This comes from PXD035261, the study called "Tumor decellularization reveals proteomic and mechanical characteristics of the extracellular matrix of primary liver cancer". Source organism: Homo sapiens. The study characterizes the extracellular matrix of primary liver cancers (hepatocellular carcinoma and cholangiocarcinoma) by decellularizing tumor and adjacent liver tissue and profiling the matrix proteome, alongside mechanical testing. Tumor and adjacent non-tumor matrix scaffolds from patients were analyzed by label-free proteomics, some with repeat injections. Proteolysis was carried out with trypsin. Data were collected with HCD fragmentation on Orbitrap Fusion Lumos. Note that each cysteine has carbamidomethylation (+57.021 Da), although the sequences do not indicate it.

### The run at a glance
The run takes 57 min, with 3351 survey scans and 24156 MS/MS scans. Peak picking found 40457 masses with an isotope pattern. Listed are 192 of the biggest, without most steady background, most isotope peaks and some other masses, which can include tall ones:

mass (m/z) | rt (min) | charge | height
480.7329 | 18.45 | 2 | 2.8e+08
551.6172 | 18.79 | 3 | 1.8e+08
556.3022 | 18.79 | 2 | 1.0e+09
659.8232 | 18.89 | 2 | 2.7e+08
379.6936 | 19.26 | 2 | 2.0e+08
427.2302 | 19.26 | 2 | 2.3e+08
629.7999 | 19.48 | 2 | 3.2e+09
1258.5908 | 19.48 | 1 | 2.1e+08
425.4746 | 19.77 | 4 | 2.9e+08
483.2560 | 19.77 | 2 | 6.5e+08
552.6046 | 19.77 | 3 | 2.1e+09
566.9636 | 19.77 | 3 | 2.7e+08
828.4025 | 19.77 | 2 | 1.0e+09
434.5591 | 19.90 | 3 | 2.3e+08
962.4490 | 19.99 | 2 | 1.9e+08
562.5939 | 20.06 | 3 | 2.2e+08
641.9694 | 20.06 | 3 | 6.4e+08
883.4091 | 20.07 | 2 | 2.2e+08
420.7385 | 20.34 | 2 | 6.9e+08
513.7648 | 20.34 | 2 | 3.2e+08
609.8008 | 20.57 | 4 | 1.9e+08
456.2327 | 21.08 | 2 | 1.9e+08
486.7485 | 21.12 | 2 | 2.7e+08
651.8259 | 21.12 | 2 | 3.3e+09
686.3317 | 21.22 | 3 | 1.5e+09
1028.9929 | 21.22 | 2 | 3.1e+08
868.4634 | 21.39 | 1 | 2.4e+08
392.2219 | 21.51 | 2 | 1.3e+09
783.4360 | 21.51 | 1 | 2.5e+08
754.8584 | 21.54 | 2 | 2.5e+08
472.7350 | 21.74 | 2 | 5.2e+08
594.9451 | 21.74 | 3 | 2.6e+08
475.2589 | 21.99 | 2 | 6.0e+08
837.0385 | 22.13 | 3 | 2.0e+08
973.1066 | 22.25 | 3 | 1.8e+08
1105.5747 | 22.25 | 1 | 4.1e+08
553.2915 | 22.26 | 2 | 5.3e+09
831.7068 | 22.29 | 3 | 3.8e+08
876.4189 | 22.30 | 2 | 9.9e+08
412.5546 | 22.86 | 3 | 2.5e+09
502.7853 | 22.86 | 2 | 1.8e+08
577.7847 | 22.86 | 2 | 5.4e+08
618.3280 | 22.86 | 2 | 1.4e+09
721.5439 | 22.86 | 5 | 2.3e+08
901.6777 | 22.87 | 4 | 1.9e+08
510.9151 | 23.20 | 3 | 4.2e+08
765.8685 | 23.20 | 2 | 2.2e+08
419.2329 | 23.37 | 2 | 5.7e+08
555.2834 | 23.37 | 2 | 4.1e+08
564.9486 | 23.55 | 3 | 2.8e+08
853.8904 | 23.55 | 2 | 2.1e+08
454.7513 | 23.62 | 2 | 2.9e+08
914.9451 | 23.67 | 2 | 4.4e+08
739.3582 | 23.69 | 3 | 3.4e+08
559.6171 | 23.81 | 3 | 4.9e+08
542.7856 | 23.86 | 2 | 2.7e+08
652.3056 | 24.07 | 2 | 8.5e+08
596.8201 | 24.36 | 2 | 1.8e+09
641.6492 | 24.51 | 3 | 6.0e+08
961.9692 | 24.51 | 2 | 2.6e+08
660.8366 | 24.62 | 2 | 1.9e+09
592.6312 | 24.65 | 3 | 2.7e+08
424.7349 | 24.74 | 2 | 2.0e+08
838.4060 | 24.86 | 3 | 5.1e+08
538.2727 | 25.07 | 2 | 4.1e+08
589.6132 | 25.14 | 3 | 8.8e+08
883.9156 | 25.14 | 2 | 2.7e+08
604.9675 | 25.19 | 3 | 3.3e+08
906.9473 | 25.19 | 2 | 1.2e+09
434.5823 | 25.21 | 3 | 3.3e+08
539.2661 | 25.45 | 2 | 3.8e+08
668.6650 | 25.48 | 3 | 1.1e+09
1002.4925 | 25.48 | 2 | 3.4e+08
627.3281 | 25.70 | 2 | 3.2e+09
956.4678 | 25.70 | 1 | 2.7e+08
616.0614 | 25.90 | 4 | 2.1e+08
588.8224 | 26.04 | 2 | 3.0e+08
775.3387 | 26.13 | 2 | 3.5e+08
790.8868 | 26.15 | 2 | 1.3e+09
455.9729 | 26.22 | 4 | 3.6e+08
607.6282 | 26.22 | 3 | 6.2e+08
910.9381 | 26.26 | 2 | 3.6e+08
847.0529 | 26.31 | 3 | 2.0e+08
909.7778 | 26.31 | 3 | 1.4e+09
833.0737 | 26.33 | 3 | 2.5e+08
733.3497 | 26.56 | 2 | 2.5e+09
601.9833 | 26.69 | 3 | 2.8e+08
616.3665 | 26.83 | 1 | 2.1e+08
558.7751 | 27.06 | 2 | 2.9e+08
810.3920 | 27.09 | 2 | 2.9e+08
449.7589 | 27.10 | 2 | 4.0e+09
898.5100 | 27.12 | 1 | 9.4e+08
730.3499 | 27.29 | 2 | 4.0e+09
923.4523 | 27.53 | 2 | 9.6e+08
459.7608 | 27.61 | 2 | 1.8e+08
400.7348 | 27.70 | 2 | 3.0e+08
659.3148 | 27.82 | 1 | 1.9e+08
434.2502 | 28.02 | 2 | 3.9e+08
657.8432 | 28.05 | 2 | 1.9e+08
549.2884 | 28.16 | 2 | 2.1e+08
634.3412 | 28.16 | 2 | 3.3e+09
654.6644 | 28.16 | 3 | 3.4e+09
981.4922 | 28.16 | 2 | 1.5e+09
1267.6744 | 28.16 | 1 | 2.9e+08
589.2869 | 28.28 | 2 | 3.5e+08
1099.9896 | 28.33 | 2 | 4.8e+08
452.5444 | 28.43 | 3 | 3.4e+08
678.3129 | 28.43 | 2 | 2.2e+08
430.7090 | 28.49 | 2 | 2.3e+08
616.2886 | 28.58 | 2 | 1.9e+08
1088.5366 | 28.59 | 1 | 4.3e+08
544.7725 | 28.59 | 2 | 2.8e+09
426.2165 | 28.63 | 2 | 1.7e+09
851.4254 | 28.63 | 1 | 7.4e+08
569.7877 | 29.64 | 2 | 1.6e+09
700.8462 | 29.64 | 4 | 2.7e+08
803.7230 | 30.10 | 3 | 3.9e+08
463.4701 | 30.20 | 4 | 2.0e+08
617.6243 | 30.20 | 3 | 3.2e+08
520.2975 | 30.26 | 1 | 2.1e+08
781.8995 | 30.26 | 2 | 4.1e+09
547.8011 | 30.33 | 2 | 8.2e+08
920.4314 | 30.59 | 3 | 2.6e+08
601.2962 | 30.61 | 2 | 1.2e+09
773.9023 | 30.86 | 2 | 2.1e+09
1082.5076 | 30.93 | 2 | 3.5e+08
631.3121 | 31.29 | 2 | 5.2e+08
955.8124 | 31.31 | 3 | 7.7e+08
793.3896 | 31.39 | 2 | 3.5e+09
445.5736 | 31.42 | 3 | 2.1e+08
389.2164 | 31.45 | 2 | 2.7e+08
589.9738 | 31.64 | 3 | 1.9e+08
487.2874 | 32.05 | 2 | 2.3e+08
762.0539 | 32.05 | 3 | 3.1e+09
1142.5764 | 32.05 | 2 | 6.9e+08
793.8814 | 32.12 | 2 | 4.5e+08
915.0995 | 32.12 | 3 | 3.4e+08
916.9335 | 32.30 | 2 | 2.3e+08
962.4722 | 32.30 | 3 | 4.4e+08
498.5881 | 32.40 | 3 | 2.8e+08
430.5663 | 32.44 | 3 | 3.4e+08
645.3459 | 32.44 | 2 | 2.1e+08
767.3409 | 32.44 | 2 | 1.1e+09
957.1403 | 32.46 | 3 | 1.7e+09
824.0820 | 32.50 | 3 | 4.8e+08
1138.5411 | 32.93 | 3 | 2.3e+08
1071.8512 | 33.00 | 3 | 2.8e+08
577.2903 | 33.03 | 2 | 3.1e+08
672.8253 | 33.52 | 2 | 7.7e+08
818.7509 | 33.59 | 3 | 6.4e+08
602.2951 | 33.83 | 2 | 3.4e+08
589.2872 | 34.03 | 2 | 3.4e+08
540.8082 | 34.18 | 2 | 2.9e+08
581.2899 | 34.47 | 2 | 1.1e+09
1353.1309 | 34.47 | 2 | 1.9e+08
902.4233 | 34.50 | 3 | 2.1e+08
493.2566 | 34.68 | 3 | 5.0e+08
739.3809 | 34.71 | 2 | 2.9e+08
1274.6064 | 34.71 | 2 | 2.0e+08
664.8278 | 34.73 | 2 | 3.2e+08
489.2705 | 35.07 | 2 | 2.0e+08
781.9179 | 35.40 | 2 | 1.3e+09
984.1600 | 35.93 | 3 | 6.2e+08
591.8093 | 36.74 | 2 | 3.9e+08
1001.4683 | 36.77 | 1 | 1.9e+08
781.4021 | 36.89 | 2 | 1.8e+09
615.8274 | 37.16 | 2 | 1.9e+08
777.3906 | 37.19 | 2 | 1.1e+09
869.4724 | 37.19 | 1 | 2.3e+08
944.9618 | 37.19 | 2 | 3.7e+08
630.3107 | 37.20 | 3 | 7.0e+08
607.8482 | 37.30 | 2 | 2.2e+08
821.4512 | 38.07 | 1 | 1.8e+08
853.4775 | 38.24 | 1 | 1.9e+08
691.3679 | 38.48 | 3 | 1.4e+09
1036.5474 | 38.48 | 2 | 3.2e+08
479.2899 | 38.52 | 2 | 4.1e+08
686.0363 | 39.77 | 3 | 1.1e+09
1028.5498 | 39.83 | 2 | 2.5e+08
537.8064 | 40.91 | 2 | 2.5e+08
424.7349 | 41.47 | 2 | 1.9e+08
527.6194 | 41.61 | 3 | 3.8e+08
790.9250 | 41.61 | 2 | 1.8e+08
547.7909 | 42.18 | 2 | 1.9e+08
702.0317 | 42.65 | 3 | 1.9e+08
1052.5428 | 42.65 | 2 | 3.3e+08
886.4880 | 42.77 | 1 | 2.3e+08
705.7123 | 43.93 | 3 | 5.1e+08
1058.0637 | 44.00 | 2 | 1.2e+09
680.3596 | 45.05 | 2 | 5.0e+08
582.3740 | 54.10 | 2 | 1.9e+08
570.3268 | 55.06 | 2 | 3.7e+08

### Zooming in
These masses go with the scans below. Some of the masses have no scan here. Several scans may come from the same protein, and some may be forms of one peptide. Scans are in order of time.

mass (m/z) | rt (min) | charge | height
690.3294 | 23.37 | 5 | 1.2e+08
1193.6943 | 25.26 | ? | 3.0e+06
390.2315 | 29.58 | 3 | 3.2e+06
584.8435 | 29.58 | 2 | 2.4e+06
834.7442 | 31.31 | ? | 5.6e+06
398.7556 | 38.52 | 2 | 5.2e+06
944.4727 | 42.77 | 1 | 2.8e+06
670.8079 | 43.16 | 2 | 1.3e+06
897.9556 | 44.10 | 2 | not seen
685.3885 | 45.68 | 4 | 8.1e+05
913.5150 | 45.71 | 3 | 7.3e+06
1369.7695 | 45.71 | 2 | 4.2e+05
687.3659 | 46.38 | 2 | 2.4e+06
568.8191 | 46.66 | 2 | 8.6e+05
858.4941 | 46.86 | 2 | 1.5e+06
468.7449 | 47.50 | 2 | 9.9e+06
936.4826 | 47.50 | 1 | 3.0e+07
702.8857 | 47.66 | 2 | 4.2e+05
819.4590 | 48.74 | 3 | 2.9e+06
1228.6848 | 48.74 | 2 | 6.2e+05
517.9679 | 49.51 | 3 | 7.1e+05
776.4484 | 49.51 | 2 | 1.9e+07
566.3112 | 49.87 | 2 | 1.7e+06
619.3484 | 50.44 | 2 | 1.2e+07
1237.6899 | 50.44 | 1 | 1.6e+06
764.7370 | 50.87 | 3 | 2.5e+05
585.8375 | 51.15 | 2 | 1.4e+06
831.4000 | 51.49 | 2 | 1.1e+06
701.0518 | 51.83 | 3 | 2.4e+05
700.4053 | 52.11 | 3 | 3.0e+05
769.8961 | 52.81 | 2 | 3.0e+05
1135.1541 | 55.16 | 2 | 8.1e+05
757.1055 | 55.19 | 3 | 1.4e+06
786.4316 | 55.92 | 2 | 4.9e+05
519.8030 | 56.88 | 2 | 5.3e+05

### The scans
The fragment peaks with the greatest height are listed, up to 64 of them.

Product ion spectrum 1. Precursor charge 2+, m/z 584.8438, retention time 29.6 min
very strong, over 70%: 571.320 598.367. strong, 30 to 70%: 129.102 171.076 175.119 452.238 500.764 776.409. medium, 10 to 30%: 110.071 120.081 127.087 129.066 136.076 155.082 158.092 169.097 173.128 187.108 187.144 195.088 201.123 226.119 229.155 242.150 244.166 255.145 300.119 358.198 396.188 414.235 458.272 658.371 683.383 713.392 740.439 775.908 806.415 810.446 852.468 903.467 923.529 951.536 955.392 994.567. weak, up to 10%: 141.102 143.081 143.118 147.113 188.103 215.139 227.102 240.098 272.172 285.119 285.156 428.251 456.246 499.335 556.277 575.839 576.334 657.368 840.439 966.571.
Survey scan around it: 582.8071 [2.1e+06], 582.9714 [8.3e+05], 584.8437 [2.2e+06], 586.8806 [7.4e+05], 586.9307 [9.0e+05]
Fragment assignments: 175.119: y1 +R | 598.367: y6 | 713.392: y7 +D | 201.123: b2 +SI | 571.320: b5 +VRD | 810.446: b8 +PAA | 923.529: b9 +L | 994.567: b10 +A | 158.092: y1-NH3 | 852.468: y8-NH3 | 951.536: y9-NH3 | 173.128: a2 | 966.571: a10 | 575.839: prec-H2O^2 | 576.334: prec-NH3^2
Candidate sequences:
1. SIVRDPAALAR [0.99]

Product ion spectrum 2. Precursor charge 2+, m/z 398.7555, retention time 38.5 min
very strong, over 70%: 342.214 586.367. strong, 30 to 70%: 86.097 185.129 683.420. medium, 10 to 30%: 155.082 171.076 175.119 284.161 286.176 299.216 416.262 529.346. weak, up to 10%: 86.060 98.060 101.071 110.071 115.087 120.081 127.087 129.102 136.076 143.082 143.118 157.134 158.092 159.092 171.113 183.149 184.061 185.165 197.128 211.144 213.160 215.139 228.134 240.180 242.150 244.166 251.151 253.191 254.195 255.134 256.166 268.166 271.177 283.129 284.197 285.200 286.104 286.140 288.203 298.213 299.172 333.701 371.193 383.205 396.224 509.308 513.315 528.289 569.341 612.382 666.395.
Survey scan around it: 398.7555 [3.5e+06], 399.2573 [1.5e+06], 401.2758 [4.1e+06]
Fragment assignments: 175.119: y1 +R | 288.203: y2 +L | 416.262: y3 +Q | 529.346: y4 +L | 586.367: y5 +G | 683.420: y6 +P | 342.214: y6^2 | 211.144: b2 +LP | 268.166: b3 +G | 509.308: b5 +LQ | 158.092: y1-NH3 | 271.177: y2-NH3 | 569.341: y5-NH3 | 666.395: y6-NH3 | 333.701: y6-NH3^2 | 183.149: a2 | 127.087: internal PG-CO | 143.118: internal GL-CO | 155.082: internal PG | 171.113: internal GL | 242.150: internal LQ | 299.172: internal GLQ | 396.224: internal PGLQ | 86.097: imm. L/I | 101.071: imm. Q
Candidate sequences:
1. LPGLQLR [0.99]

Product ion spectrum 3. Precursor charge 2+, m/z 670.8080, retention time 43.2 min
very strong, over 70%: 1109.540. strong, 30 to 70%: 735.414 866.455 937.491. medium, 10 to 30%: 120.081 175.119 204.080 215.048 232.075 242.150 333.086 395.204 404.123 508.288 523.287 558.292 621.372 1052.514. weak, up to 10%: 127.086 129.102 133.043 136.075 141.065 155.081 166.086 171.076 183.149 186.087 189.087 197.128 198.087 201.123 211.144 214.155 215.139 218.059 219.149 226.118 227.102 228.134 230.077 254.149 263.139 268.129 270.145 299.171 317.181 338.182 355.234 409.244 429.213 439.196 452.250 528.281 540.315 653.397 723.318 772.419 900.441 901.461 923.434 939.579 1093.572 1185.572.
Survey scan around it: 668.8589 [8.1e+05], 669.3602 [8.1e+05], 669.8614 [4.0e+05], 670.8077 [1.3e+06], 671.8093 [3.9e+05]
Fragment assignments: 175.119: y1 +R | 338.182: y2 +Y | 395.204: y3 +G | 508.288: y4 +L | 621.372: y5 +L | 735.414: y6 +N | 866.455: y7 +M | 937.491: y8 +A | 1052.514: y9 +D | 1109.540: y10 +G | 232.075: b2 +AC | 404.123: b4 +GD | 204.080: a2 | 218.059: internal CG | 228.134: internal NL | 333.086: internal CGD | 133.043: imm. C(cam) | 136.075: imm. Y
Candidate sequences:
1. ACGDAMNLLGYR [0.99]

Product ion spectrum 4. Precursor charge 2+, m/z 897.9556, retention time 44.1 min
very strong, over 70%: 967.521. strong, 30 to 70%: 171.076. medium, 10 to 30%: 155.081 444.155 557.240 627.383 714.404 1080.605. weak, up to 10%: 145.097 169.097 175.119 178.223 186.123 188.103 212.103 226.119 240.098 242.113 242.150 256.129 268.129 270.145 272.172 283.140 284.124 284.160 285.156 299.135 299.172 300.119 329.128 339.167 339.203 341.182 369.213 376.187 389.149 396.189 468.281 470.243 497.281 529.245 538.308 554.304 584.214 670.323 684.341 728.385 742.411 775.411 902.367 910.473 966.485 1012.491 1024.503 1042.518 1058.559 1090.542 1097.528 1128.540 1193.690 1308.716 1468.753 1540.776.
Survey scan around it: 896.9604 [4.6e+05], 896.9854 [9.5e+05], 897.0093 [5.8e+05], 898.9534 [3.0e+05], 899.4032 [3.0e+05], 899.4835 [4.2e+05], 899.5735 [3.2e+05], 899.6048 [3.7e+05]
Fragment assignments: 175.119: y1 +R | 272.172: y2 +P | 627.383: y5 +EII | 742.411: y6 +D | 967.521: y8 +PQ | 1080.605: y9 +I | 1193.690: y10 +I | 1308.716: y11 +D | 1468.753: y12 +C | 256.129: b3 +SAP | 584.214: b6-H2O | 329.128: internal PAC | 339.203: internal IPQ | 389.149: internal CDI | 444.155: internal PACD | 557.240: internal PACDI | 670.323: internal PACDII
Candidate sequences:
1. SAPACDIIPQDEIIPR [0.99]

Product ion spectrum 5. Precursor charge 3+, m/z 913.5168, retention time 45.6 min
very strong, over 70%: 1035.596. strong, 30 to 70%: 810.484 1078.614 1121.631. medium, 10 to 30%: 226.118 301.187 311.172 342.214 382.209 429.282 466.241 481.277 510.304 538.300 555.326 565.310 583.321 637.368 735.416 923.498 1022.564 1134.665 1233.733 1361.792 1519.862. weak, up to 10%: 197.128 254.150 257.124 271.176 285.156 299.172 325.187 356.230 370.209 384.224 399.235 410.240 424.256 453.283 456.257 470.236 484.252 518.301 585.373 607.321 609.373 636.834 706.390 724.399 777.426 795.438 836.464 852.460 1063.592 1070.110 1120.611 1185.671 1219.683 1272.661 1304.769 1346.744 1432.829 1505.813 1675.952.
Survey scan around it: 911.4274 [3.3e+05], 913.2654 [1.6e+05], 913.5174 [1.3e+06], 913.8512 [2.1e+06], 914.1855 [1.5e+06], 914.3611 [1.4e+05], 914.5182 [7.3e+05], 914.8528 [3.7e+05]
Fragment assignments: 301.187: y3 +PGK | 429.282: y4 +K | 585.373: y6 +GV | 810.484: y9 +PGA | 1035.596: y11 +PQ | 518.301: y11^2 | 1134.665: y12 +V | 1233.733: y13 +V | 1304.769: y14 +A | 1361.792: y15 +G | 1432.829: y16 +A | 1519.862: y17 +S | 1675.952: y19 +GV | 1078.614: y25^2 | 257.124: b4 | 370.209: b5 +L | 484.252: b7 +GG | 583.321: b8 +V | 836.464: b11 +PGV | 1063.592: b14 +GGL | 1120.611: b15 +G | 1219.683: b16 +V | 1505.813: b20 | 1070.110: y25-NH3^2 | 466.241: b7-H2O | 565.310: b8-H2O | 342.214: a5 | 456.257: a7 | 555.326: a8 | 197.128: internal VP | 226.118: internal PQ | 254.150: internal GVP | 285.156: internal GLGG | 299.172: internal GAGL | 311.172: internal GGVP | 325.187: internal VPQ | 356.230: internal AGVK | 382.209: internal PGAGV | 424.256: internal VVPQ | 481.277: internal PGVGGL | 510.304: internal PGAGVK
Candidate sequences:
1. AGAGLGGVPGVGGLGVSAGAVVPQPGAGVKPGK [0.99]

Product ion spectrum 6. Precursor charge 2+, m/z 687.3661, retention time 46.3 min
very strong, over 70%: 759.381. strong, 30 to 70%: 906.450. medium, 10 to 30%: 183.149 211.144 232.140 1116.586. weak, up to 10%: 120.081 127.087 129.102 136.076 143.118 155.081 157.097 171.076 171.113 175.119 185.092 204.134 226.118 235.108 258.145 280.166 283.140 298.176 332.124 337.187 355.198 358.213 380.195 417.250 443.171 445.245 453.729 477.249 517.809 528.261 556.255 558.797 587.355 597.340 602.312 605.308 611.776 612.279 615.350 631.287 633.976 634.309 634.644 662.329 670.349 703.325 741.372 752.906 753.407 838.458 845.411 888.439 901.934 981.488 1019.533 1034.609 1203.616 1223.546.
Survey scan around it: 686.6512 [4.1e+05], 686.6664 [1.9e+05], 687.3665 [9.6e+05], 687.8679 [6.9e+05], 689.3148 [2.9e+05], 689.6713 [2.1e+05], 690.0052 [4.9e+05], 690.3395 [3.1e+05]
Fragment assignments: 204.134: y2 +GK | 477.249: y4 +CL | 605.308: y6 +GA | 662.329: y7 +G | 759.381: y8 +P | 380.195: y8^2 | 906.450: y9 +F | 453.729: y9^2 | 1019.533: y10 +I | 1116.586: y11 +P | 558.797: y11^2 | 1203.616: y12 +S | 602.312: y12^2 | 171.113: b2 +GL | 258.145: b3 +S | 355.198: b4 +P | 615.350: b6 +IF | 129.102: y1-H2O | 337.187: b4-H2O | 597.340: b6-H2O | 143.118: a2 | 587.355: a6 | 127.087: internal PG-CO | 155.081: internal PG | 157.097: internal SP-CO | 183.149: internal PI-CO | 185.092: internal SP | 211.144: internal PI | 280.166: internal LSP-H2O | 283.140: internal PGGA | 298.176: internal LSP | 358.213: internal PIF | 443.171: internal PGGAC | 445.245: internal SPIF | 556.255: internal PGGACL | 120.081: imm. F
Candidate sequences:
1. GLSPIFPGGACLGK [0.99]

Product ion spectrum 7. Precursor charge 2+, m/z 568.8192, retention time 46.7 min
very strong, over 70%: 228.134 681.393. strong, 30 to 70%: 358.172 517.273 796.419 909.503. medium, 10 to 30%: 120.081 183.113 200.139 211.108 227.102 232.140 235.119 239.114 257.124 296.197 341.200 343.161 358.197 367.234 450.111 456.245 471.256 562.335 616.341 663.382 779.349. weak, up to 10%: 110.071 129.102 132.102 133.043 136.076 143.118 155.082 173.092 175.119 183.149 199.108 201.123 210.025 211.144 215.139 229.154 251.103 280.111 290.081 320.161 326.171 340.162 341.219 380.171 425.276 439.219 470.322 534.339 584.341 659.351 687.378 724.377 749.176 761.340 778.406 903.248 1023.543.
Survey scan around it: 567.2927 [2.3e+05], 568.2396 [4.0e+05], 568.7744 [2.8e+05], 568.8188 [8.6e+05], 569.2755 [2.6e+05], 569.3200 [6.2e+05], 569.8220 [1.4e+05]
Fragment assignments: 257.124: y2 +HT | 358.172: y3 +T | 471.256: y4 +I | 584.341: y5 +L | 681.393: y6 +P | 341.200: y6^2 | 796.419: y7 +D | 909.503: y8 +L | 1023.543: y9 +N | 228.134: b2 +LN | 341.219: b3 +L | 456.245: b4 +D | 239.114: y2-H2O | 340.162: y3-H2O | 663.382: y6-H2O | 778.406: y7-H2O | 211.108: b2-NH3 | 439.219: b4-NH3 | 200.139: a2 | 183.149: internal PL-CO | 211.144: internal PL | 215.139: internal IT | 326.171: internal LDP | 343.161: internal NLD | 425.276: internal PLIT | 562.335: internal PLITH | 110.071: imm. H
Candidate sequences:
1. LNLDPLITHT [0.99]

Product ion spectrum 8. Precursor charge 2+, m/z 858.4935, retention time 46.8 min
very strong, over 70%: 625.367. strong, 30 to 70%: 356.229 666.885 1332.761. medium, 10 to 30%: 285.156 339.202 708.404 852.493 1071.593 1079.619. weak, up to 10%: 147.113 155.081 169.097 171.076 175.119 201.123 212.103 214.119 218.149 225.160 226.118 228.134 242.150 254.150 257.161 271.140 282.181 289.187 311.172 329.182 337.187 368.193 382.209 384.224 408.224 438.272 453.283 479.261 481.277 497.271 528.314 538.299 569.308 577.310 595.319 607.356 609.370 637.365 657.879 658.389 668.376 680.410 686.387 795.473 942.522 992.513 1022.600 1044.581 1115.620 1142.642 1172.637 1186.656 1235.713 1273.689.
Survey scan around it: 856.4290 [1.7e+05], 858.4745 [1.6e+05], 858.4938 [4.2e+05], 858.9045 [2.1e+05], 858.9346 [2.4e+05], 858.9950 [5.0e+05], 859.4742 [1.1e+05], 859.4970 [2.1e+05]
Fragment assignments: 147.113: y1 +K | 218.149: y2 +A | 289.187: y3 +A | 528.314: y6 +PAA | 625.367: y7 +P | 795.473: y9 +GI | 852.493: y10 +G | 1022.600: y12 +GL | 1079.619: y13 +G | 1235.713: y15 +GV | 1332.761: y16 +P | 666.885: y16^2 | 228.134: b3 +GGL | 285.156: b4 +G | 384.224: b5 +V | 481.277: b6 +P | 538.299: b7 +G | 637.365: b8 +V | 201.123: y2-NH3 | 257.161: a4 | 356.229: a5 | 453.283: a6 | 609.370: a8 | 155.081: internal PG | 169.097: internal PA | 214.119: internal GVG | 254.150: internal GVP | 271.140: internal GVGG | 311.172: internal GVPG | 337.187: internal PPAA | 368.193: internal PGVGG | 382.209: internal PAAAA | 408.224: internal PPAAA | 479.261: internal PPAAAA
Candidate sequences:
1. GGLGVPGVGGLGGIPPAAAAK [0.99]

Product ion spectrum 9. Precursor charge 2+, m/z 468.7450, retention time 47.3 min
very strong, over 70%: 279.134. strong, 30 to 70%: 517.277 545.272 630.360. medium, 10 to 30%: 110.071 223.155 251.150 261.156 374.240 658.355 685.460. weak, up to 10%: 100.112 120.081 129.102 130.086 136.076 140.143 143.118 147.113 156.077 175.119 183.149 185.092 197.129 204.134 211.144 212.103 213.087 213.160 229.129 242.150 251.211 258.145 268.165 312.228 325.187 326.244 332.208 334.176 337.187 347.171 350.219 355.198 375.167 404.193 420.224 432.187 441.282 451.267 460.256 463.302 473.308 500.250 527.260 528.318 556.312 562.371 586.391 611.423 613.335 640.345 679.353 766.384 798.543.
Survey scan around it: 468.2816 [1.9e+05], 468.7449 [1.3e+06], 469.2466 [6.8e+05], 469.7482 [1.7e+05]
Fragment assignments: 279.134: y2 +PY | 211.144: b2 +LP | 268.165: b3 +G | 325.187: b4 +G | 545.272: b6 +YG | 658.355: b7 +L | 527.260: b6-H2O | 640.345: b7-H2O | 183.149: a2 | 517.277: a6 | 630.360: a7 | 212.103: internal PGG | 334.176: internal YGL | 375.167: internal PGGY | 432.187: internal PGGYG | 136.076: imm. Y
Candidate sequences:
1. LPGGYGLPY [0.95]

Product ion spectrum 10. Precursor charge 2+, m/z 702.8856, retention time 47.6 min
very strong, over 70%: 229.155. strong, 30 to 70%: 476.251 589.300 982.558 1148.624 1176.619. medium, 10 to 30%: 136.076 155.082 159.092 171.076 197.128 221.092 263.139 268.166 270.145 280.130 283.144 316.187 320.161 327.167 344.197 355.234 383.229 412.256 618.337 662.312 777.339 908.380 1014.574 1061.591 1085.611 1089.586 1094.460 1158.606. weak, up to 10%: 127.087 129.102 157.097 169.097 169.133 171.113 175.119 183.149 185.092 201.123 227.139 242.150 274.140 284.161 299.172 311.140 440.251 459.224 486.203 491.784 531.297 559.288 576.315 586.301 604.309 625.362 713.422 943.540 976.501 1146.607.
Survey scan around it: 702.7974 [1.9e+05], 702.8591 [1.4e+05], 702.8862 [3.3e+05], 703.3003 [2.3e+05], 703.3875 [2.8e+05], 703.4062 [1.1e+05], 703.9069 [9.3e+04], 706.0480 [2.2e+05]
Fragment assignments: 229.155: y2 +PI | 316.187: y3 +S | 943.540: y9 | 1014.574: y10 +A | 1085.611: y11 +A | 221.092: b2 +YG | 320.161: b3 +V | 618.337: b6 +AAR | 976.501: b10 | 1089.586: b11 +L | 1176.619: b12 +S | 1158.606: b12-H2O | 1061.591: a11 | 1148.624: a12 | 242.150: internal VAA | 299.172: internal GVAA | 559.288: internal PGFGLS | 136.076: imm. Y
Candidate sequences:
1. YGVAARPGFGLSPI [0.99]

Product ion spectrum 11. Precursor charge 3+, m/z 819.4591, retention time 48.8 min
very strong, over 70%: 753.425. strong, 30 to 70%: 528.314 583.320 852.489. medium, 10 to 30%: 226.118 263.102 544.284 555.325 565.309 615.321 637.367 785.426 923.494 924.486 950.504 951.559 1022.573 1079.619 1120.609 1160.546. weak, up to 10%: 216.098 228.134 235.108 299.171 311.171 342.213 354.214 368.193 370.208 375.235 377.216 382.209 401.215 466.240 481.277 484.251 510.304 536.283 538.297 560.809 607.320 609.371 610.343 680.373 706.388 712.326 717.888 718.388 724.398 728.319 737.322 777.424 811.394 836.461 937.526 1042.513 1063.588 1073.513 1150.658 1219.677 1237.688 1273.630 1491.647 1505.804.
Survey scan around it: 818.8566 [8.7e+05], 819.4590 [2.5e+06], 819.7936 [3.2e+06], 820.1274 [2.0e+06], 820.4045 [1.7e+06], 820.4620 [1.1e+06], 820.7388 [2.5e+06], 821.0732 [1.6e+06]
Relative to scan 5, the neutral mass is about 282.17 Da lighter. Shared peaks include that scan's b5, b7, b8, b11, b14, b15, b16 and b20. Shifted by that mass, divided by the ion's charge: that scan's y9 to 528.314 (y6 here), y11 to 753.425 (y8 here), y11^2 to 377.216 (y8^2 here), y12 to 852.489 (y9 here), y13 to 951.559 (y10 here).
Fragment assignments: 528.314: y6 | 753.425: y8 +PQ | 377.216: y8^2 | 852.489: y9 +V | 951.559: y10 +V | 1079.619: y12 +GA | 1150.658: y13 +A | 1237.688: y14 +S | 937.526: y22^2 | 370.208: b5 | 484.251: b7 +GG | 583.320: b8 +V | 680.373: b9 +P | 836.461: b11 +GV | 950.504: b13 +GG | 1063.588: b14 +L | 1120.609: b15 +G | 1219.677: b16 +V | 1505.804: b20 | 610.343: y14-H2O^2 | 466.240: b7-H2O | 565.309: b8-H2O | 342.213: a5 | 555.325: a8 | 216.098: internal SAG | 226.118: internal PQ | 228.134: internal GLG | 299.171: internal GAGL | 311.171: internal GGVP | 368.193: internal PGVGG | 382.209: internal PGAGV | 481.277: internal PGVGGL
Candidate sequences:
1. AGAGLGGVPGVGGLGVSAGAVVPQPGAGVK [0.99]

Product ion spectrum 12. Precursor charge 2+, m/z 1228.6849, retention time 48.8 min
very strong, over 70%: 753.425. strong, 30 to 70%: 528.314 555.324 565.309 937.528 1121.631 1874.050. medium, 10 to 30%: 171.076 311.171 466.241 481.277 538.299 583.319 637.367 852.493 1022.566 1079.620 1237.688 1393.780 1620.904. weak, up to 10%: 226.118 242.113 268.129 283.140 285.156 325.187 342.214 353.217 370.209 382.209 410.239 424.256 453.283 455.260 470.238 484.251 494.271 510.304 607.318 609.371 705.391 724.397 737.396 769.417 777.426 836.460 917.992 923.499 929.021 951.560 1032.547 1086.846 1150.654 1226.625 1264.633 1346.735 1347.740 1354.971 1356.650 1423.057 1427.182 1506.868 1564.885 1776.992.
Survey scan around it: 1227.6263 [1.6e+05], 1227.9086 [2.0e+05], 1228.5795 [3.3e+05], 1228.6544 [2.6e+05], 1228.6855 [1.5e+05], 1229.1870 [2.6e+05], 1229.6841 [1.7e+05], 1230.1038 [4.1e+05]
Same neutral mass as scan 11, in a different charge state and at about the same time. Shared peaks include that scan's y6, y8, y9, y10, y12, y13, y14 and y22^2.
Fragment assignments: 528.314: y6 | 753.425: y8 +PQ | 852.493: y9 +V | 951.560: y10 +V | 1079.620: y12 +GA | 1150.654: y13 +A | 1237.688: y14 +S | 1393.780: y16 +GV | 1506.868: y17 +L | 1620.904: y19 +GG | 1776.992: y21 +GV | 1874.050: y22 +P | 937.528: y22^2 | 370.209: b5 | 484.251: b7 +GG | 583.319: b8 +V | 737.396: b10 +PG | 836.460: b11 +V | 929.021: y22-NH3^2 | 466.241: b7-H2O | 565.309: b8-H2O | 342.214: a5 | 555.324: a8 | 226.118: internal PQ | 283.140: internal QPG | 285.156: internal GLGG | 311.171: internal GGVP | 325.187: internal VPQ | 353.217: internal VPGV | 382.209: internal PGAGV | 424.256: internal VVPQ | 481.277: internal PGVGGL
Candidate sequences:
1. AGAGLGGVPGVGGLGVSAGAVVPQPGAGVK [0.99]

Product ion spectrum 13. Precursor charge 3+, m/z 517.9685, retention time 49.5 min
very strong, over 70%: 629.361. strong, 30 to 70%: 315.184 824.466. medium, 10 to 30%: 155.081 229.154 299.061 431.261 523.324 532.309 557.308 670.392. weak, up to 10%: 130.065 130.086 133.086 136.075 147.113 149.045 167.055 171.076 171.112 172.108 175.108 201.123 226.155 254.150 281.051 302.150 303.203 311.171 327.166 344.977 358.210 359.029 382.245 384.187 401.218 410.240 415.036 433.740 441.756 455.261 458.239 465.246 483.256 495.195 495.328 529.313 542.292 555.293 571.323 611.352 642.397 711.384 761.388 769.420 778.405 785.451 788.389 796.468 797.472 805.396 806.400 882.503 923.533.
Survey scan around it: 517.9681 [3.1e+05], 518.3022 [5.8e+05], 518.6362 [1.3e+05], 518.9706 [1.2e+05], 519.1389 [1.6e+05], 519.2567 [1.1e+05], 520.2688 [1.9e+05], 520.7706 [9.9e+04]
Fragment assignments: 147.113: y1 +K | 303.203: y3 +GV | 431.261: y5 +GA | 532.309: y6 +T | 629.361: y7 +P | 315.184: y7^2 | 785.451: y9 +GV | 882.503: y10 +P | 441.756: y10^2 | 302.150: b3 +FPG | 401.218: b4 +V | 458.239: b5 +G | 557.308: b6 +V | 670.392: b7 +L | 824.466: b9 +PG | 923.533: b10 +V | 130.086: y1-NH3 | 229.154: y2-NH3 | 611.352: y7-H2O | 529.313: a6 | 642.397: a7 | 796.468: a9 | 155.081: internal PG | 254.150: internal PGV | 311.171: internal PGVG | 327.166: internal PTGA | 384.187: internal PTGAG | 410.240: internal PGVGV | 483.256: internal PTGAGV | 523.324: internal PGVGVL | 797.472: a9 13C
Candidate sequences:
1. FPGVGVLPGVPTGAGVK [0.99]

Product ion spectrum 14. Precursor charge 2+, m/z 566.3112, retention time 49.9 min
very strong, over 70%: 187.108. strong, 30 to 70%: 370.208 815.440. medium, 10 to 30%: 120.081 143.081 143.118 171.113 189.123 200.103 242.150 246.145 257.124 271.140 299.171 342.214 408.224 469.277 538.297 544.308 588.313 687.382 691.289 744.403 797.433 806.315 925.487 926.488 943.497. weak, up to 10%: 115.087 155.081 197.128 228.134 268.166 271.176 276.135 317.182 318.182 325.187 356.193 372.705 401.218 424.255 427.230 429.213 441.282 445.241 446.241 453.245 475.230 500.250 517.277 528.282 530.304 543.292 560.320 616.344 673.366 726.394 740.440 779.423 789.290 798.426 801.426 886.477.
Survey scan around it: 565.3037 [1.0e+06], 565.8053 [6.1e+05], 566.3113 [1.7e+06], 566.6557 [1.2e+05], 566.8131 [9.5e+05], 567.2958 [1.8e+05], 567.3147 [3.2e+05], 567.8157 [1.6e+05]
Fragment assignments: 189.123: y2 +LG | 246.145: y3 +G | 317.182: y4 +A | 445.241: y6 +GA | 544.308: y7 +V | 143.081: b2 +AA | 271.140: b3 +Q | 475.230: b5 +FG | 588.313: b6 +L | 687.382: b7 +V | 744.403: b8 +G | 815.440: b9 +A | 886.477: b10 +A | 943.497: b11 +G | 171.113: y2-H2O | 228.134: y3-H2O | 299.171: y4-H2O | 726.394: b8-H2O | 797.433: b9-H2O | 925.487: b11-H2O | 115.087: a2 | 560.320: a6 | 200.103: internal GAA | 242.150: internal AGL | 257.124: internal GAAG | 318.182: internal FGL | 446.241: internal QFGL | 120.081: imm. F
Candidate sequences:
1. AAQFGLVGAAGLG [0.99]

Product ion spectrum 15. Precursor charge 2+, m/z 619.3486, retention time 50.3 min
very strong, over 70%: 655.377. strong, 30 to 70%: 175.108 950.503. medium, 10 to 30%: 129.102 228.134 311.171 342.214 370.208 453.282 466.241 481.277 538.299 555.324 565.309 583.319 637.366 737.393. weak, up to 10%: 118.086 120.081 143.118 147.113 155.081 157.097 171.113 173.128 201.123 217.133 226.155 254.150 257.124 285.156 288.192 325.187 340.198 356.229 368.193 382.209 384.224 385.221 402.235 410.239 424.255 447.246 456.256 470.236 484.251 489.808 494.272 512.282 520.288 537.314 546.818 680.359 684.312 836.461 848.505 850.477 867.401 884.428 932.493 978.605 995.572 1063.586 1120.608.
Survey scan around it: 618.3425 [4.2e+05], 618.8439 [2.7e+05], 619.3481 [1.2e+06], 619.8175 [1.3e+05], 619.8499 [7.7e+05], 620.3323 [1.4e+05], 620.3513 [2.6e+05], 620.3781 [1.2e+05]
Relative to scan 12, this peptide measures about 1218.67 Da lighter. The peaks in common include scan 12's b5, b7, b8, b10 and b11. Shifted by that mass: scan 12's y16 to 175.108 (y2 here), y17 to 288.192 (y3 here), y19 to 402.235 (y5 here), y22 to 655.377 (y8 here).
Fragment assignments: 118.086: y1 +V | 175.108: y2 +G | 288.192: y3 +L | 402.235: y5 +GG | 655.377: y8 +PGV | 257.124: b4 | 370.208: b5 +L | 484.251: b7 +GG | 583.319: b8 +V | 737.393: b10 +PG | 836.461: b11 +V | 950.503: b13 +GG | 1063.586: b14 +L | 1120.608: b15 +G | 157.097: y2-H2O | 466.241: b7-H2O | 565.309: b8-H2O | 932.493: b13-H2O | 342.214: a5 | 456.256: a7 | 555.324: a8 | 143.118: internal GL-CO | 155.081: internal PG | 171.113: internal GL | 228.134: internal GLG | 254.150: internal GVP | 285.156: internal GLGG | 311.171: internal GGVP | 368.193: internal PGVGG | 481.277: internal PGVGGL
Candidate sequences:
1. AGAGLGGVPGVGGLGV [0.99]

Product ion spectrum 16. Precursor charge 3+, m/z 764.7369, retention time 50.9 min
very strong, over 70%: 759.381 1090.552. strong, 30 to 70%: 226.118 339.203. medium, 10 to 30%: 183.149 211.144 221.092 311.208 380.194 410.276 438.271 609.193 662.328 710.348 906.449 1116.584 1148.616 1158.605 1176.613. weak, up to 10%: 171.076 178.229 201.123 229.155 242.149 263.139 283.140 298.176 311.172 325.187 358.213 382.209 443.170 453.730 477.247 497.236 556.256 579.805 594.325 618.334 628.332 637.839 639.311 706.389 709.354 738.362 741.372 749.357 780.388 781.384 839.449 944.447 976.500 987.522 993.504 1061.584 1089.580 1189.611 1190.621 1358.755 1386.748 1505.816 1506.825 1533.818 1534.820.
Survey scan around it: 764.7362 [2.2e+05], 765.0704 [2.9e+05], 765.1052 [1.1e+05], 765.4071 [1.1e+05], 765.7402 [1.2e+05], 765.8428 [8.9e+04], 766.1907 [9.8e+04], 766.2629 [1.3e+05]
Compared with scan 10, the neutral mass is about 887.43 Da heavier. Shared peaks include that scan's b2, b6, b10, b11 and b12. Moved by the same mass: scan 10's y2 to 1116.584 (y11 here).
Fragment assignments: 477.247: y4 | 662.328: y7 +GGA | 759.381: y8 +P | 380.194: y8^2 | 906.449: y9 +F | 453.730: y9^2 | 1116.584: y11 +PI | 221.092: b2 +YG | 618.334: b6 | 976.500: b10 | 1089.580: b11 +L | 1176.613: b12 +S | 1386.748: b14 +PI | 1533.818: b15 +F | 1158.605: b12-H2O | 579.805: b12-H2O^2 | 628.332: b13-H2O^2 | 1061.584: a11 | 1148.616: a12 | 1358.755: a14 | 1505.816: a15 | 242.149: internal VAA | 283.140: internal PGGA | 298.176: internal LSP | 358.213: internal PIF | 443.170: internal PGGAC | 556.256: internal PGGACL | 1506.825: a15 13C | 1534.820: b15 13C
Candidate sequences:
1. YGVAARPGFGLSPIFPGGACLGK [0.90]

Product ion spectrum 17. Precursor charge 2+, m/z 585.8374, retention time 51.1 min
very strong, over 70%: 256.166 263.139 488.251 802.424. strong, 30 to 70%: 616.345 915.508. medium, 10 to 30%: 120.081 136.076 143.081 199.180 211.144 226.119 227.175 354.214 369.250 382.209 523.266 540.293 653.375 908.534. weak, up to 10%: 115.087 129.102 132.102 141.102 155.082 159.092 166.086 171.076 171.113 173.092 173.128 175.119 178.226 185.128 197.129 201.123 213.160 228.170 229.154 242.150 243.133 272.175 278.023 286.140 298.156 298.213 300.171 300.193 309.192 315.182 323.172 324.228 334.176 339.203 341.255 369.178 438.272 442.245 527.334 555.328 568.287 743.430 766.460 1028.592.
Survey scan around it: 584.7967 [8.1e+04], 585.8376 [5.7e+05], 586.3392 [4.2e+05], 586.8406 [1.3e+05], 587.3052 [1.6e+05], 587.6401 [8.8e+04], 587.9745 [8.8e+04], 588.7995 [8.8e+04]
Fragment assignments: 166.086: y1 +F | 263.139: y2 +P | 334.176: y3 +A | 488.251: y5 +PG | 616.345: y6 +K | 802.424: y7 +W | 915.508: y8 +L | 1028.592: y9 +I | 143.081: b2 +AA | 256.166: b3 +I | 369.250: b4 +L | 555.328: b5 +W | 908.534: b9 | 115.087: a2 | 228.170: a3 | 341.255: a4 | 527.334: a5 | 155.082: internal PG | 185.128: internal AI | 199.180: internal IL-CO | 226.119: internal PGA | 227.175: internal IL | 272.175: internal LW-CO | 298.213: internal AIL | 300.171: internal LW | 315.182: internal WK | 323.172: internal PGAP | 354.214: internal KPGA | 120.081: imm. F | 159.092: imm. W
Candidate sequences:
1. AAILWKPGAPF [0.99]

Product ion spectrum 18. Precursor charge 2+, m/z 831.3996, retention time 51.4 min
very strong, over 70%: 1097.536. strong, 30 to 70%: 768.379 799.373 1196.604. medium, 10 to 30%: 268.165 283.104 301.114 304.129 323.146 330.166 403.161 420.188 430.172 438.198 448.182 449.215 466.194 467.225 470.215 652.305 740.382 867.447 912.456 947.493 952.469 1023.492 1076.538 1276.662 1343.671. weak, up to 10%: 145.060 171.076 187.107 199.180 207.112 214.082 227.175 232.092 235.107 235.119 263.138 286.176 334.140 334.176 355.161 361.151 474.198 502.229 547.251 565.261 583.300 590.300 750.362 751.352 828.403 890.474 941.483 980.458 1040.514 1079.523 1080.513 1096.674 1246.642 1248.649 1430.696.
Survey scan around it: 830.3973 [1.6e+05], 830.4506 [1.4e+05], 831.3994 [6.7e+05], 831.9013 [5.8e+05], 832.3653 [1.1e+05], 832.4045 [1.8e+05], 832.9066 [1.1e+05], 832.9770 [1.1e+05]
Fragment assignments: 330.166: y3 +PDV | 467.225: y4 +H | 652.305: y6 +GQ | 799.373: y7 +F | 912.456: y8 +L | 1040.514: y9 +Q | 1097.536: y10 +G | 1196.604: y11 +V | 1343.671: y12 +F | 1430.696: y13 +S | 145.060: b2 +SG | 232.092: b3 +S | 466.194: b5 +SF | 565.261: b6 +V | 449.215: y4-H2O | 1023.492: y9-NH3 | 1079.523: y10-H2O | 1080.513: y10-NH3 | 750.362: y14-H2O^2 | 214.082: b3-H2O | 301.114: b4-H2O | 448.182: b5-H2O | 547.251: b6-H2O | 438.198: a5 | 207.112: internal SF-CO | 235.107: internal SF | 235.119: internal HP | 323.146: internal GQH | 334.176: internal SFV | 470.215: internal FGQH
Candidate sequences:
1. SGSSFVGQLFGQHPDV [0.99]

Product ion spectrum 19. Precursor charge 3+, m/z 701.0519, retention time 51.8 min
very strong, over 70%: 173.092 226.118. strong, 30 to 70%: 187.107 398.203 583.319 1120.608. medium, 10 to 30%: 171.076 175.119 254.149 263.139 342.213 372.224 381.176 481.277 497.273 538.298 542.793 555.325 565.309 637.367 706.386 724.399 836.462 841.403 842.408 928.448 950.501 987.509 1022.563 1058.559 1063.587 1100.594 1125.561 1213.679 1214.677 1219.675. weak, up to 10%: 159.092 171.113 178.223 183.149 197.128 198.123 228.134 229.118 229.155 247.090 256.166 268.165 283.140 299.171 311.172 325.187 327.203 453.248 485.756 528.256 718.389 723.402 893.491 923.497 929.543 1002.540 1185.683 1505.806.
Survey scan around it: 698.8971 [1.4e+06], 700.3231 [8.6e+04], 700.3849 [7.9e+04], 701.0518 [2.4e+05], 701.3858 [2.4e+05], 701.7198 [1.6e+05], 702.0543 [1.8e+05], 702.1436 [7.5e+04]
Relative to scan 12, this peptide measures about 355.22 Da lighter. The peaks in common include that scan's b8 and b11. Moved by the same mass: scan 12's y6 to 173.092 (y2 here), y8 to 398.203 (y4 here), y9 to 497.273 (y5 here), y12 to 724.399 (y8 here).
Fragment assignments: 173.092: y2 +PG | 398.203: y4 +PQ | 497.273: y5 +V | 724.399: y8 +GAV | 583.319: b8 | 836.462: b11 +PGV | 893.491: b12 +G | 950.501: b13 +G | 1063.587: b14 +L | 1120.608: b15 +G | 1219.675: b16 +V | 1505.806: b20 | 283.140: y3-H2O | 381.176: y4-NH3 | 565.309: b8-H2O | 555.325: a8 | 228.134: internal GLG | 254.149: internal GVP | 299.171: internal GAGL | 311.172: internal GGVP | 325.187: internal VPQ | 327.203: internal LGGV | 481.277: internal PGVGGL
Candidate sequences:
1. AGAGLGGVPGVGGLGVSAGAVVPQPG [0.90]

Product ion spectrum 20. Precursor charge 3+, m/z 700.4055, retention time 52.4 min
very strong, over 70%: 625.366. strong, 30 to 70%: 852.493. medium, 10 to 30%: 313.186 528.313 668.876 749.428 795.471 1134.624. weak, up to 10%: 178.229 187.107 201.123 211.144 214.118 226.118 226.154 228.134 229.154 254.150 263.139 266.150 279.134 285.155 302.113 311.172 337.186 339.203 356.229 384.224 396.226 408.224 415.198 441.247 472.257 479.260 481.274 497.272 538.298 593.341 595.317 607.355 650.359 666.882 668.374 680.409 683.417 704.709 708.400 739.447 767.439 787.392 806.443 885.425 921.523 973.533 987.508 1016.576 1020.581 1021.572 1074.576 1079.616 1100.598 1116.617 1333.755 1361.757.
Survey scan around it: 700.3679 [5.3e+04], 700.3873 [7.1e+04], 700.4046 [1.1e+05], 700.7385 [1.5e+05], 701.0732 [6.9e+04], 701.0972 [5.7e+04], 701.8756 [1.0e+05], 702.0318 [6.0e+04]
Relative to scan 8, this peptide measures about 383.22 Da heavier. The peaks in common include that scan's b4, b5, y6, y7, y9, y10, y13 and y16^2. Shifted by that mass: that scan's b8 to 1020.581 (b13 here).
Fragment assignments: 528.313: y6 | 625.366: y7 +P | 313.186: y7^2 | 795.471: y9 +GI | 852.493: y10 +G | 1079.616: y13 +GGL | 666.882: y16^2 +PGV | 228.134: b3 +GGL | 285.155: b4 +G | 384.224: b5 +V | 441.247: b6 +G | 668.374: b9 +GLG | 767.439: b10 +V | 1020.581: b13 +PGV | 1134.624: b15 +GG | 1361.757: b18 +LGG | 201.123: y2-NH3 | 593.341: b8-H2O | 650.359: b9-H2O | 749.428: b10-H2O | 1116.617: b15-H2O | 356.229: a5 | 739.447: a10 | 1333.755: a18 | 211.144: internal IP | 214.118: internal GVG | 254.150: internal GVP | 266.150: internal PPA | 311.172: internal GVPG | 337.186: internal PPAA | 408.224: internal PPAAA | 479.260: internal PPAAAA | 481.274: internal PGVGGL
Candidate sequences:
1. GGLGVGGLGVPGVGGLGGIPPAAAAK [0.99]

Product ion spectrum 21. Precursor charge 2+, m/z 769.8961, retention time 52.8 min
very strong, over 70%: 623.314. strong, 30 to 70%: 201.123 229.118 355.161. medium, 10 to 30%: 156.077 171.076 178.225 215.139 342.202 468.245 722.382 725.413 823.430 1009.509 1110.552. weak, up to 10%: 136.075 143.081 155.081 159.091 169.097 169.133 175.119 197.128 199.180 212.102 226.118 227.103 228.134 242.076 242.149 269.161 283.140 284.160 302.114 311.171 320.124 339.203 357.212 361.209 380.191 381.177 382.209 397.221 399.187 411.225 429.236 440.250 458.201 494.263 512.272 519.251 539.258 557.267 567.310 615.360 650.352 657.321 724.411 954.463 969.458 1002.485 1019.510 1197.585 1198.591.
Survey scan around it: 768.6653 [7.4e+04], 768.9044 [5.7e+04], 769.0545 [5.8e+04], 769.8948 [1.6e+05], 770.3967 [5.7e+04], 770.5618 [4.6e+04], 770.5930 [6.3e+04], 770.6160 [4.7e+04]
Fragment assignments: 156.077: y1 +H | 269.161: y2 +I | 397.221: y3 +Q | 623.314: y5 +PE | 722.382: y6 +V | 823.430: y7 +T | 1009.509: y8 +W | 1110.552: y9 +T | 1197.585: y10 +S | 229.118: b2 +DL | 342.202: b3 +L | 429.236: b4 +S | 380.191: y3-NH3 | 411.225: b4-H2O | 512.272: b5-H2O | 201.123: a2 | 169.133: internal VP-CO | 197.128: internal VP | 227.103: internal PE | 242.149: internal QI | 355.161: internal PEQ | 468.245: internal PEQI | 159.091: imm. W | 1198.591: y10 13C
Candidate sequences:
1. DLLSTWTVPEQIH [0.99]

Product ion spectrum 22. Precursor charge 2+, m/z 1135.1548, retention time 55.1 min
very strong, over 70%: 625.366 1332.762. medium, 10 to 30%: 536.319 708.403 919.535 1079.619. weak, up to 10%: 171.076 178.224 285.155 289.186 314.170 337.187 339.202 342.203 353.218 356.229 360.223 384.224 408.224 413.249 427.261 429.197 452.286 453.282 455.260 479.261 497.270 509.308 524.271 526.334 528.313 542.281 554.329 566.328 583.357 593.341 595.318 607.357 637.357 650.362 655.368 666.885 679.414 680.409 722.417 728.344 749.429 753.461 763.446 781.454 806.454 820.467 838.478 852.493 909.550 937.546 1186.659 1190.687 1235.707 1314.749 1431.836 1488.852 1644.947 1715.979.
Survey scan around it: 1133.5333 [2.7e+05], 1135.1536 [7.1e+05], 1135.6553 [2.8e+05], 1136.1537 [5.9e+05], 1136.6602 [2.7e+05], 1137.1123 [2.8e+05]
Against scan 20, the neutral mass is about 170.10 Da heavier. Shared peaks include scan 20's y6, y7, y10, y13 and y16^2. Moved by the same mass: that scan's b4 to 455.260 (b6 here), b5 to 554.329 (b7 here), b9 to 838.478 (b11 here), b10 to 937.546 (b12 here), b13 to 1190.687 (b15 here).
Fragment assignments: 289.186: y3 +AAK | 360.223: y4 +A | 528.313: y6 +PA | 625.366: y7 +P | 852.493: y10 +GGI | 1079.619: y13 +GGL | 1235.707: y15 +GV | 1332.762: y16 +P | 666.885: y16^2 | 1431.836: y17 +V | 1488.852: y18 +G | 1715.979: y21 +GGL | 285.155: b4 | 455.260: b6 +LG | 554.329: b7 +V | 781.454: b10 +GGL | 838.478: b11 +G | 937.546: b12 +V | 1190.687: b15 +PGV | 1644.947: b21 | 536.319: b7-H2O | 593.341: b8-H2O | 650.362: b9-H2O | 763.446: b10-H2O | 820.467: b11-H2O | 919.535: b12-H2O | 526.334: a7 | 753.461: a10 | 909.550: a12 | 337.187: internal PPAA | 353.218: internal VPGV | 408.224: internal PPAAA | 479.261: internal PPAAAA
Candidate sequences:
1. GLGGLGVGGLGVPGVGGLGGIPPAAAAK [0.90]

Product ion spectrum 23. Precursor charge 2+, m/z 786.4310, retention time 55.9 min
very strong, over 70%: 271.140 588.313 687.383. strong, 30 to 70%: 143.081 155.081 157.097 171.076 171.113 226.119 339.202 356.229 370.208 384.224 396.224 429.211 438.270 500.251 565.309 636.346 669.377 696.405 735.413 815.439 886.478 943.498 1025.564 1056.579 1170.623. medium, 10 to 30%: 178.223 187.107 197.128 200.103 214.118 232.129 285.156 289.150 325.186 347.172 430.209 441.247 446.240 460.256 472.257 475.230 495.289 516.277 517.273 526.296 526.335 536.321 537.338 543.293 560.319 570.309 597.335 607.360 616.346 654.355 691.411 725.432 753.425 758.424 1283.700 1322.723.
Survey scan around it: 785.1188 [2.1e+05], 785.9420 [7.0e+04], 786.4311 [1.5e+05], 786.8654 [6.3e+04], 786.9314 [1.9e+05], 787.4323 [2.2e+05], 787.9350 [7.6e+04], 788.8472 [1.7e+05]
Against scan 14, the neutral mass is about 440.24 Da heavier. Recurring here: that scan's b2, b3, b5, b6, b7, b9, b10 and b11.
Fragment assignments: 232.129: y3 +VGG | 289.150: y4 +G | 516.277: y7 +GGL | 143.081: b2 +AA | 271.140: b3 +Q | 475.230: b5 +FG | 588.313: b6 +L | 687.383: b7 +V | 815.439: b9 +GA | 886.478: b10 +A | 943.498: b11 +G | 1056.579: b12 +L | 1170.623: b14 +GG | 1283.700: b15 +L | 214.118: y3-H2O | 669.377: b7-H2O | 1322.723: b16-H2O | 560.319: a6 | 200.103: internal GAA | 285.156: internal GLGG | 347.172: internal AQF | 446.240: internal QFGL
Candidate sequences:
1. AAQFGLVGAAGLGGLGVGG [0.99]

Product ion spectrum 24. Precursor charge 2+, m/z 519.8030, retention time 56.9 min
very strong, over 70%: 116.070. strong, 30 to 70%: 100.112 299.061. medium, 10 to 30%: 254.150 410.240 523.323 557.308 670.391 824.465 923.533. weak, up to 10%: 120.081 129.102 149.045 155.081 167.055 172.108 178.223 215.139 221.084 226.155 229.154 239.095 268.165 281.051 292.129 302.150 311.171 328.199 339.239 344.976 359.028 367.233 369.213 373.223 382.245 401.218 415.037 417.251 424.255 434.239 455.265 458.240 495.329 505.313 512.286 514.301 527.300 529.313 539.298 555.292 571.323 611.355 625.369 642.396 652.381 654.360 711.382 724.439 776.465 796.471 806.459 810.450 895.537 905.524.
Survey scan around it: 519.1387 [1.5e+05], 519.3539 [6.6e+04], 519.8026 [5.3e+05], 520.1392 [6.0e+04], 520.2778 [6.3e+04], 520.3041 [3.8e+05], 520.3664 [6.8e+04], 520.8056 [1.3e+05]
Against scan 13, this peptide measures about 513.29 Da lighter. The peaks in common include scan 13's b3, b4, b5, b6, b7, b9 and b10. Shifted by that mass: scan 13's y7 to 116.070 (y1 here), y10 to 369.213 (y4 here).
Fragment assignments: 116.070: y1 +P | 215.139: y2 +V | 369.213: y4 +PG | 302.150: b3 +FPG | 401.218: b4 +V | 458.240: b5 +G | 557.308: b6 +V | 670.391: b7 +L | 824.465: b9 +PG | 923.533: b10 +V | 254.150: y3-H2O | 539.298: b6-H2O | 652.381: b7-H2O | 806.459: b9-H2O | 905.524: b10-H2O | 373.223: a4 | 529.313: a6 | 642.396: a7 | 796.471: a9 | 895.537: a10 | 155.081: internal PG | 268.165: internal LPG | 311.171: internal PGVG | 367.233: internal GVLP | 410.240: internal PGVGV | 523.323: internal PGVGVL | 120.081: imm. F
Candidate sequences:
1. FPGVGVLPGVP [0.99]

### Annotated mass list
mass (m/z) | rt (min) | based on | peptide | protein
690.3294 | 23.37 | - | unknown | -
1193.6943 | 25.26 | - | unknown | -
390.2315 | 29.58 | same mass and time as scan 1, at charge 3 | SIVRDPAALAR | GAL3ST4
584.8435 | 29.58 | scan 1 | SIVRDPAALAR | GAL3ST4
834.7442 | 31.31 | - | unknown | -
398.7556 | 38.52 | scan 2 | LPGLQLR | GAL3ST4
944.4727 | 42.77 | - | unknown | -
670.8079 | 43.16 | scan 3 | ACGDAMNLLGYR | CHST4
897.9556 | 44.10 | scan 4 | SAPACDIIPQDEIIPR | CHST4
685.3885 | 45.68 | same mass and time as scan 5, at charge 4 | AGAGLGGVPGVGGLGVSAGAVVPQPGAGVKPGK | ELN
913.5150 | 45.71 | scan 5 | AGAGLGGVPGVGGLGVSAGAVVPQPGAGVKPGK | ELN
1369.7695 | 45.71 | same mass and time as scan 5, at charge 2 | AGAGLGGVPGVGGLGVSAGAVVPQPGAGVKPGK | ELN
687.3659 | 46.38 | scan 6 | GLSPIFPGGACLGK | ELN
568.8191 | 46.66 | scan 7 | LNLDPLITHT | ADH6
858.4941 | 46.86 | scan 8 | GGLGVPGVGGLGGIPPAAAAK | ELN
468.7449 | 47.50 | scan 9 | LPGGYGLPY | ELN
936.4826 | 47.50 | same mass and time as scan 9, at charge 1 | LPGGYGLPY | ELN
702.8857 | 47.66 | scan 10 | YGVAARPGFGLSPI | a variant or close relative of ELN
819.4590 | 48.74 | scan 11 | AGAGLGGVPGVGGLGVSAGAVVPQPGAGVK | ELN
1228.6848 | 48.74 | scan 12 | AGAGLGGVPGVGGLGVSAGAVVPQPGAGVK | ELN
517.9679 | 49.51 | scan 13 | FPGVGVLPGVPTGAGVK | ELN
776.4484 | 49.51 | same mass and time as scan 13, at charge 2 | FPGVGVLPGVPTGAGVK | ELN
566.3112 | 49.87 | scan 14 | AAQFGLVGAAGLG | ELN
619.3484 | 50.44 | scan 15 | AGAGLGGVPGVGGLGV | ELN
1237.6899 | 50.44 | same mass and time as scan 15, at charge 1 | AGAGLGGVPGVGGLGV | ELN
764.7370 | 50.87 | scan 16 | YGVAARPGFGLSPIFPGGACLGK | a variant or close relative of ELN
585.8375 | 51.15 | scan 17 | AAILWKPGAPF | ADH6
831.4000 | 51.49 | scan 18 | SGSSFVGQLFGQHPDV | CHST4
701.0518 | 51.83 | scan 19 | AGAGLGGVPGVGGLGVSAGAVVPQPG | ELN
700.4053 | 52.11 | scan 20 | GGLGVGGLGVPGVGGLGGIPPAAAAK | ELN
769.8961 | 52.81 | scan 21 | DLLSTWTVPEQIH | CHST4
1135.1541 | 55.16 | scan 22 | GLGGLGVGGLGVPGVGGLGGIPPAAAAK | ELN
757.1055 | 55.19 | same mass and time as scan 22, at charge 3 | GLGGLGVGGLGVPGVGGLGGIPPAAAAK | ELN
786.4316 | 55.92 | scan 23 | AAQFGLVGAAGLGGLGVGG | ELN
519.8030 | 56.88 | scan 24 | FPGVGVLPGVP | ELN

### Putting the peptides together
- Scans 1 and 2: 2 peptides of Galactose-3-O-sulfotransferase 4 (GAL3ST4, Q96RP7). These scans cover residues 43-49 and 156-166 of its 486 residues.
- Scans 3, 4, 18 and 21: 4 peptides of Carbohydrate sulfotransferase 4 (CHST4, Q8NCG5). These scans cover residues 53-68, 134-149, 349-360 and 374-386 of its 386 residues.
- Scans 5, 6, 8, 9, 10, 11, 12, 13, 14, 15, 16, 19, 20, 22, 23 and 24: 15 peptides of Elastin (ELN, P15502) or of its close relatives.
- Scans 7 and 17: 2 peptides of Alcohol dehydrogenase 6 (ADH6, P28332). These scans cover residues 12-22 and 341-350 of its 368 residues.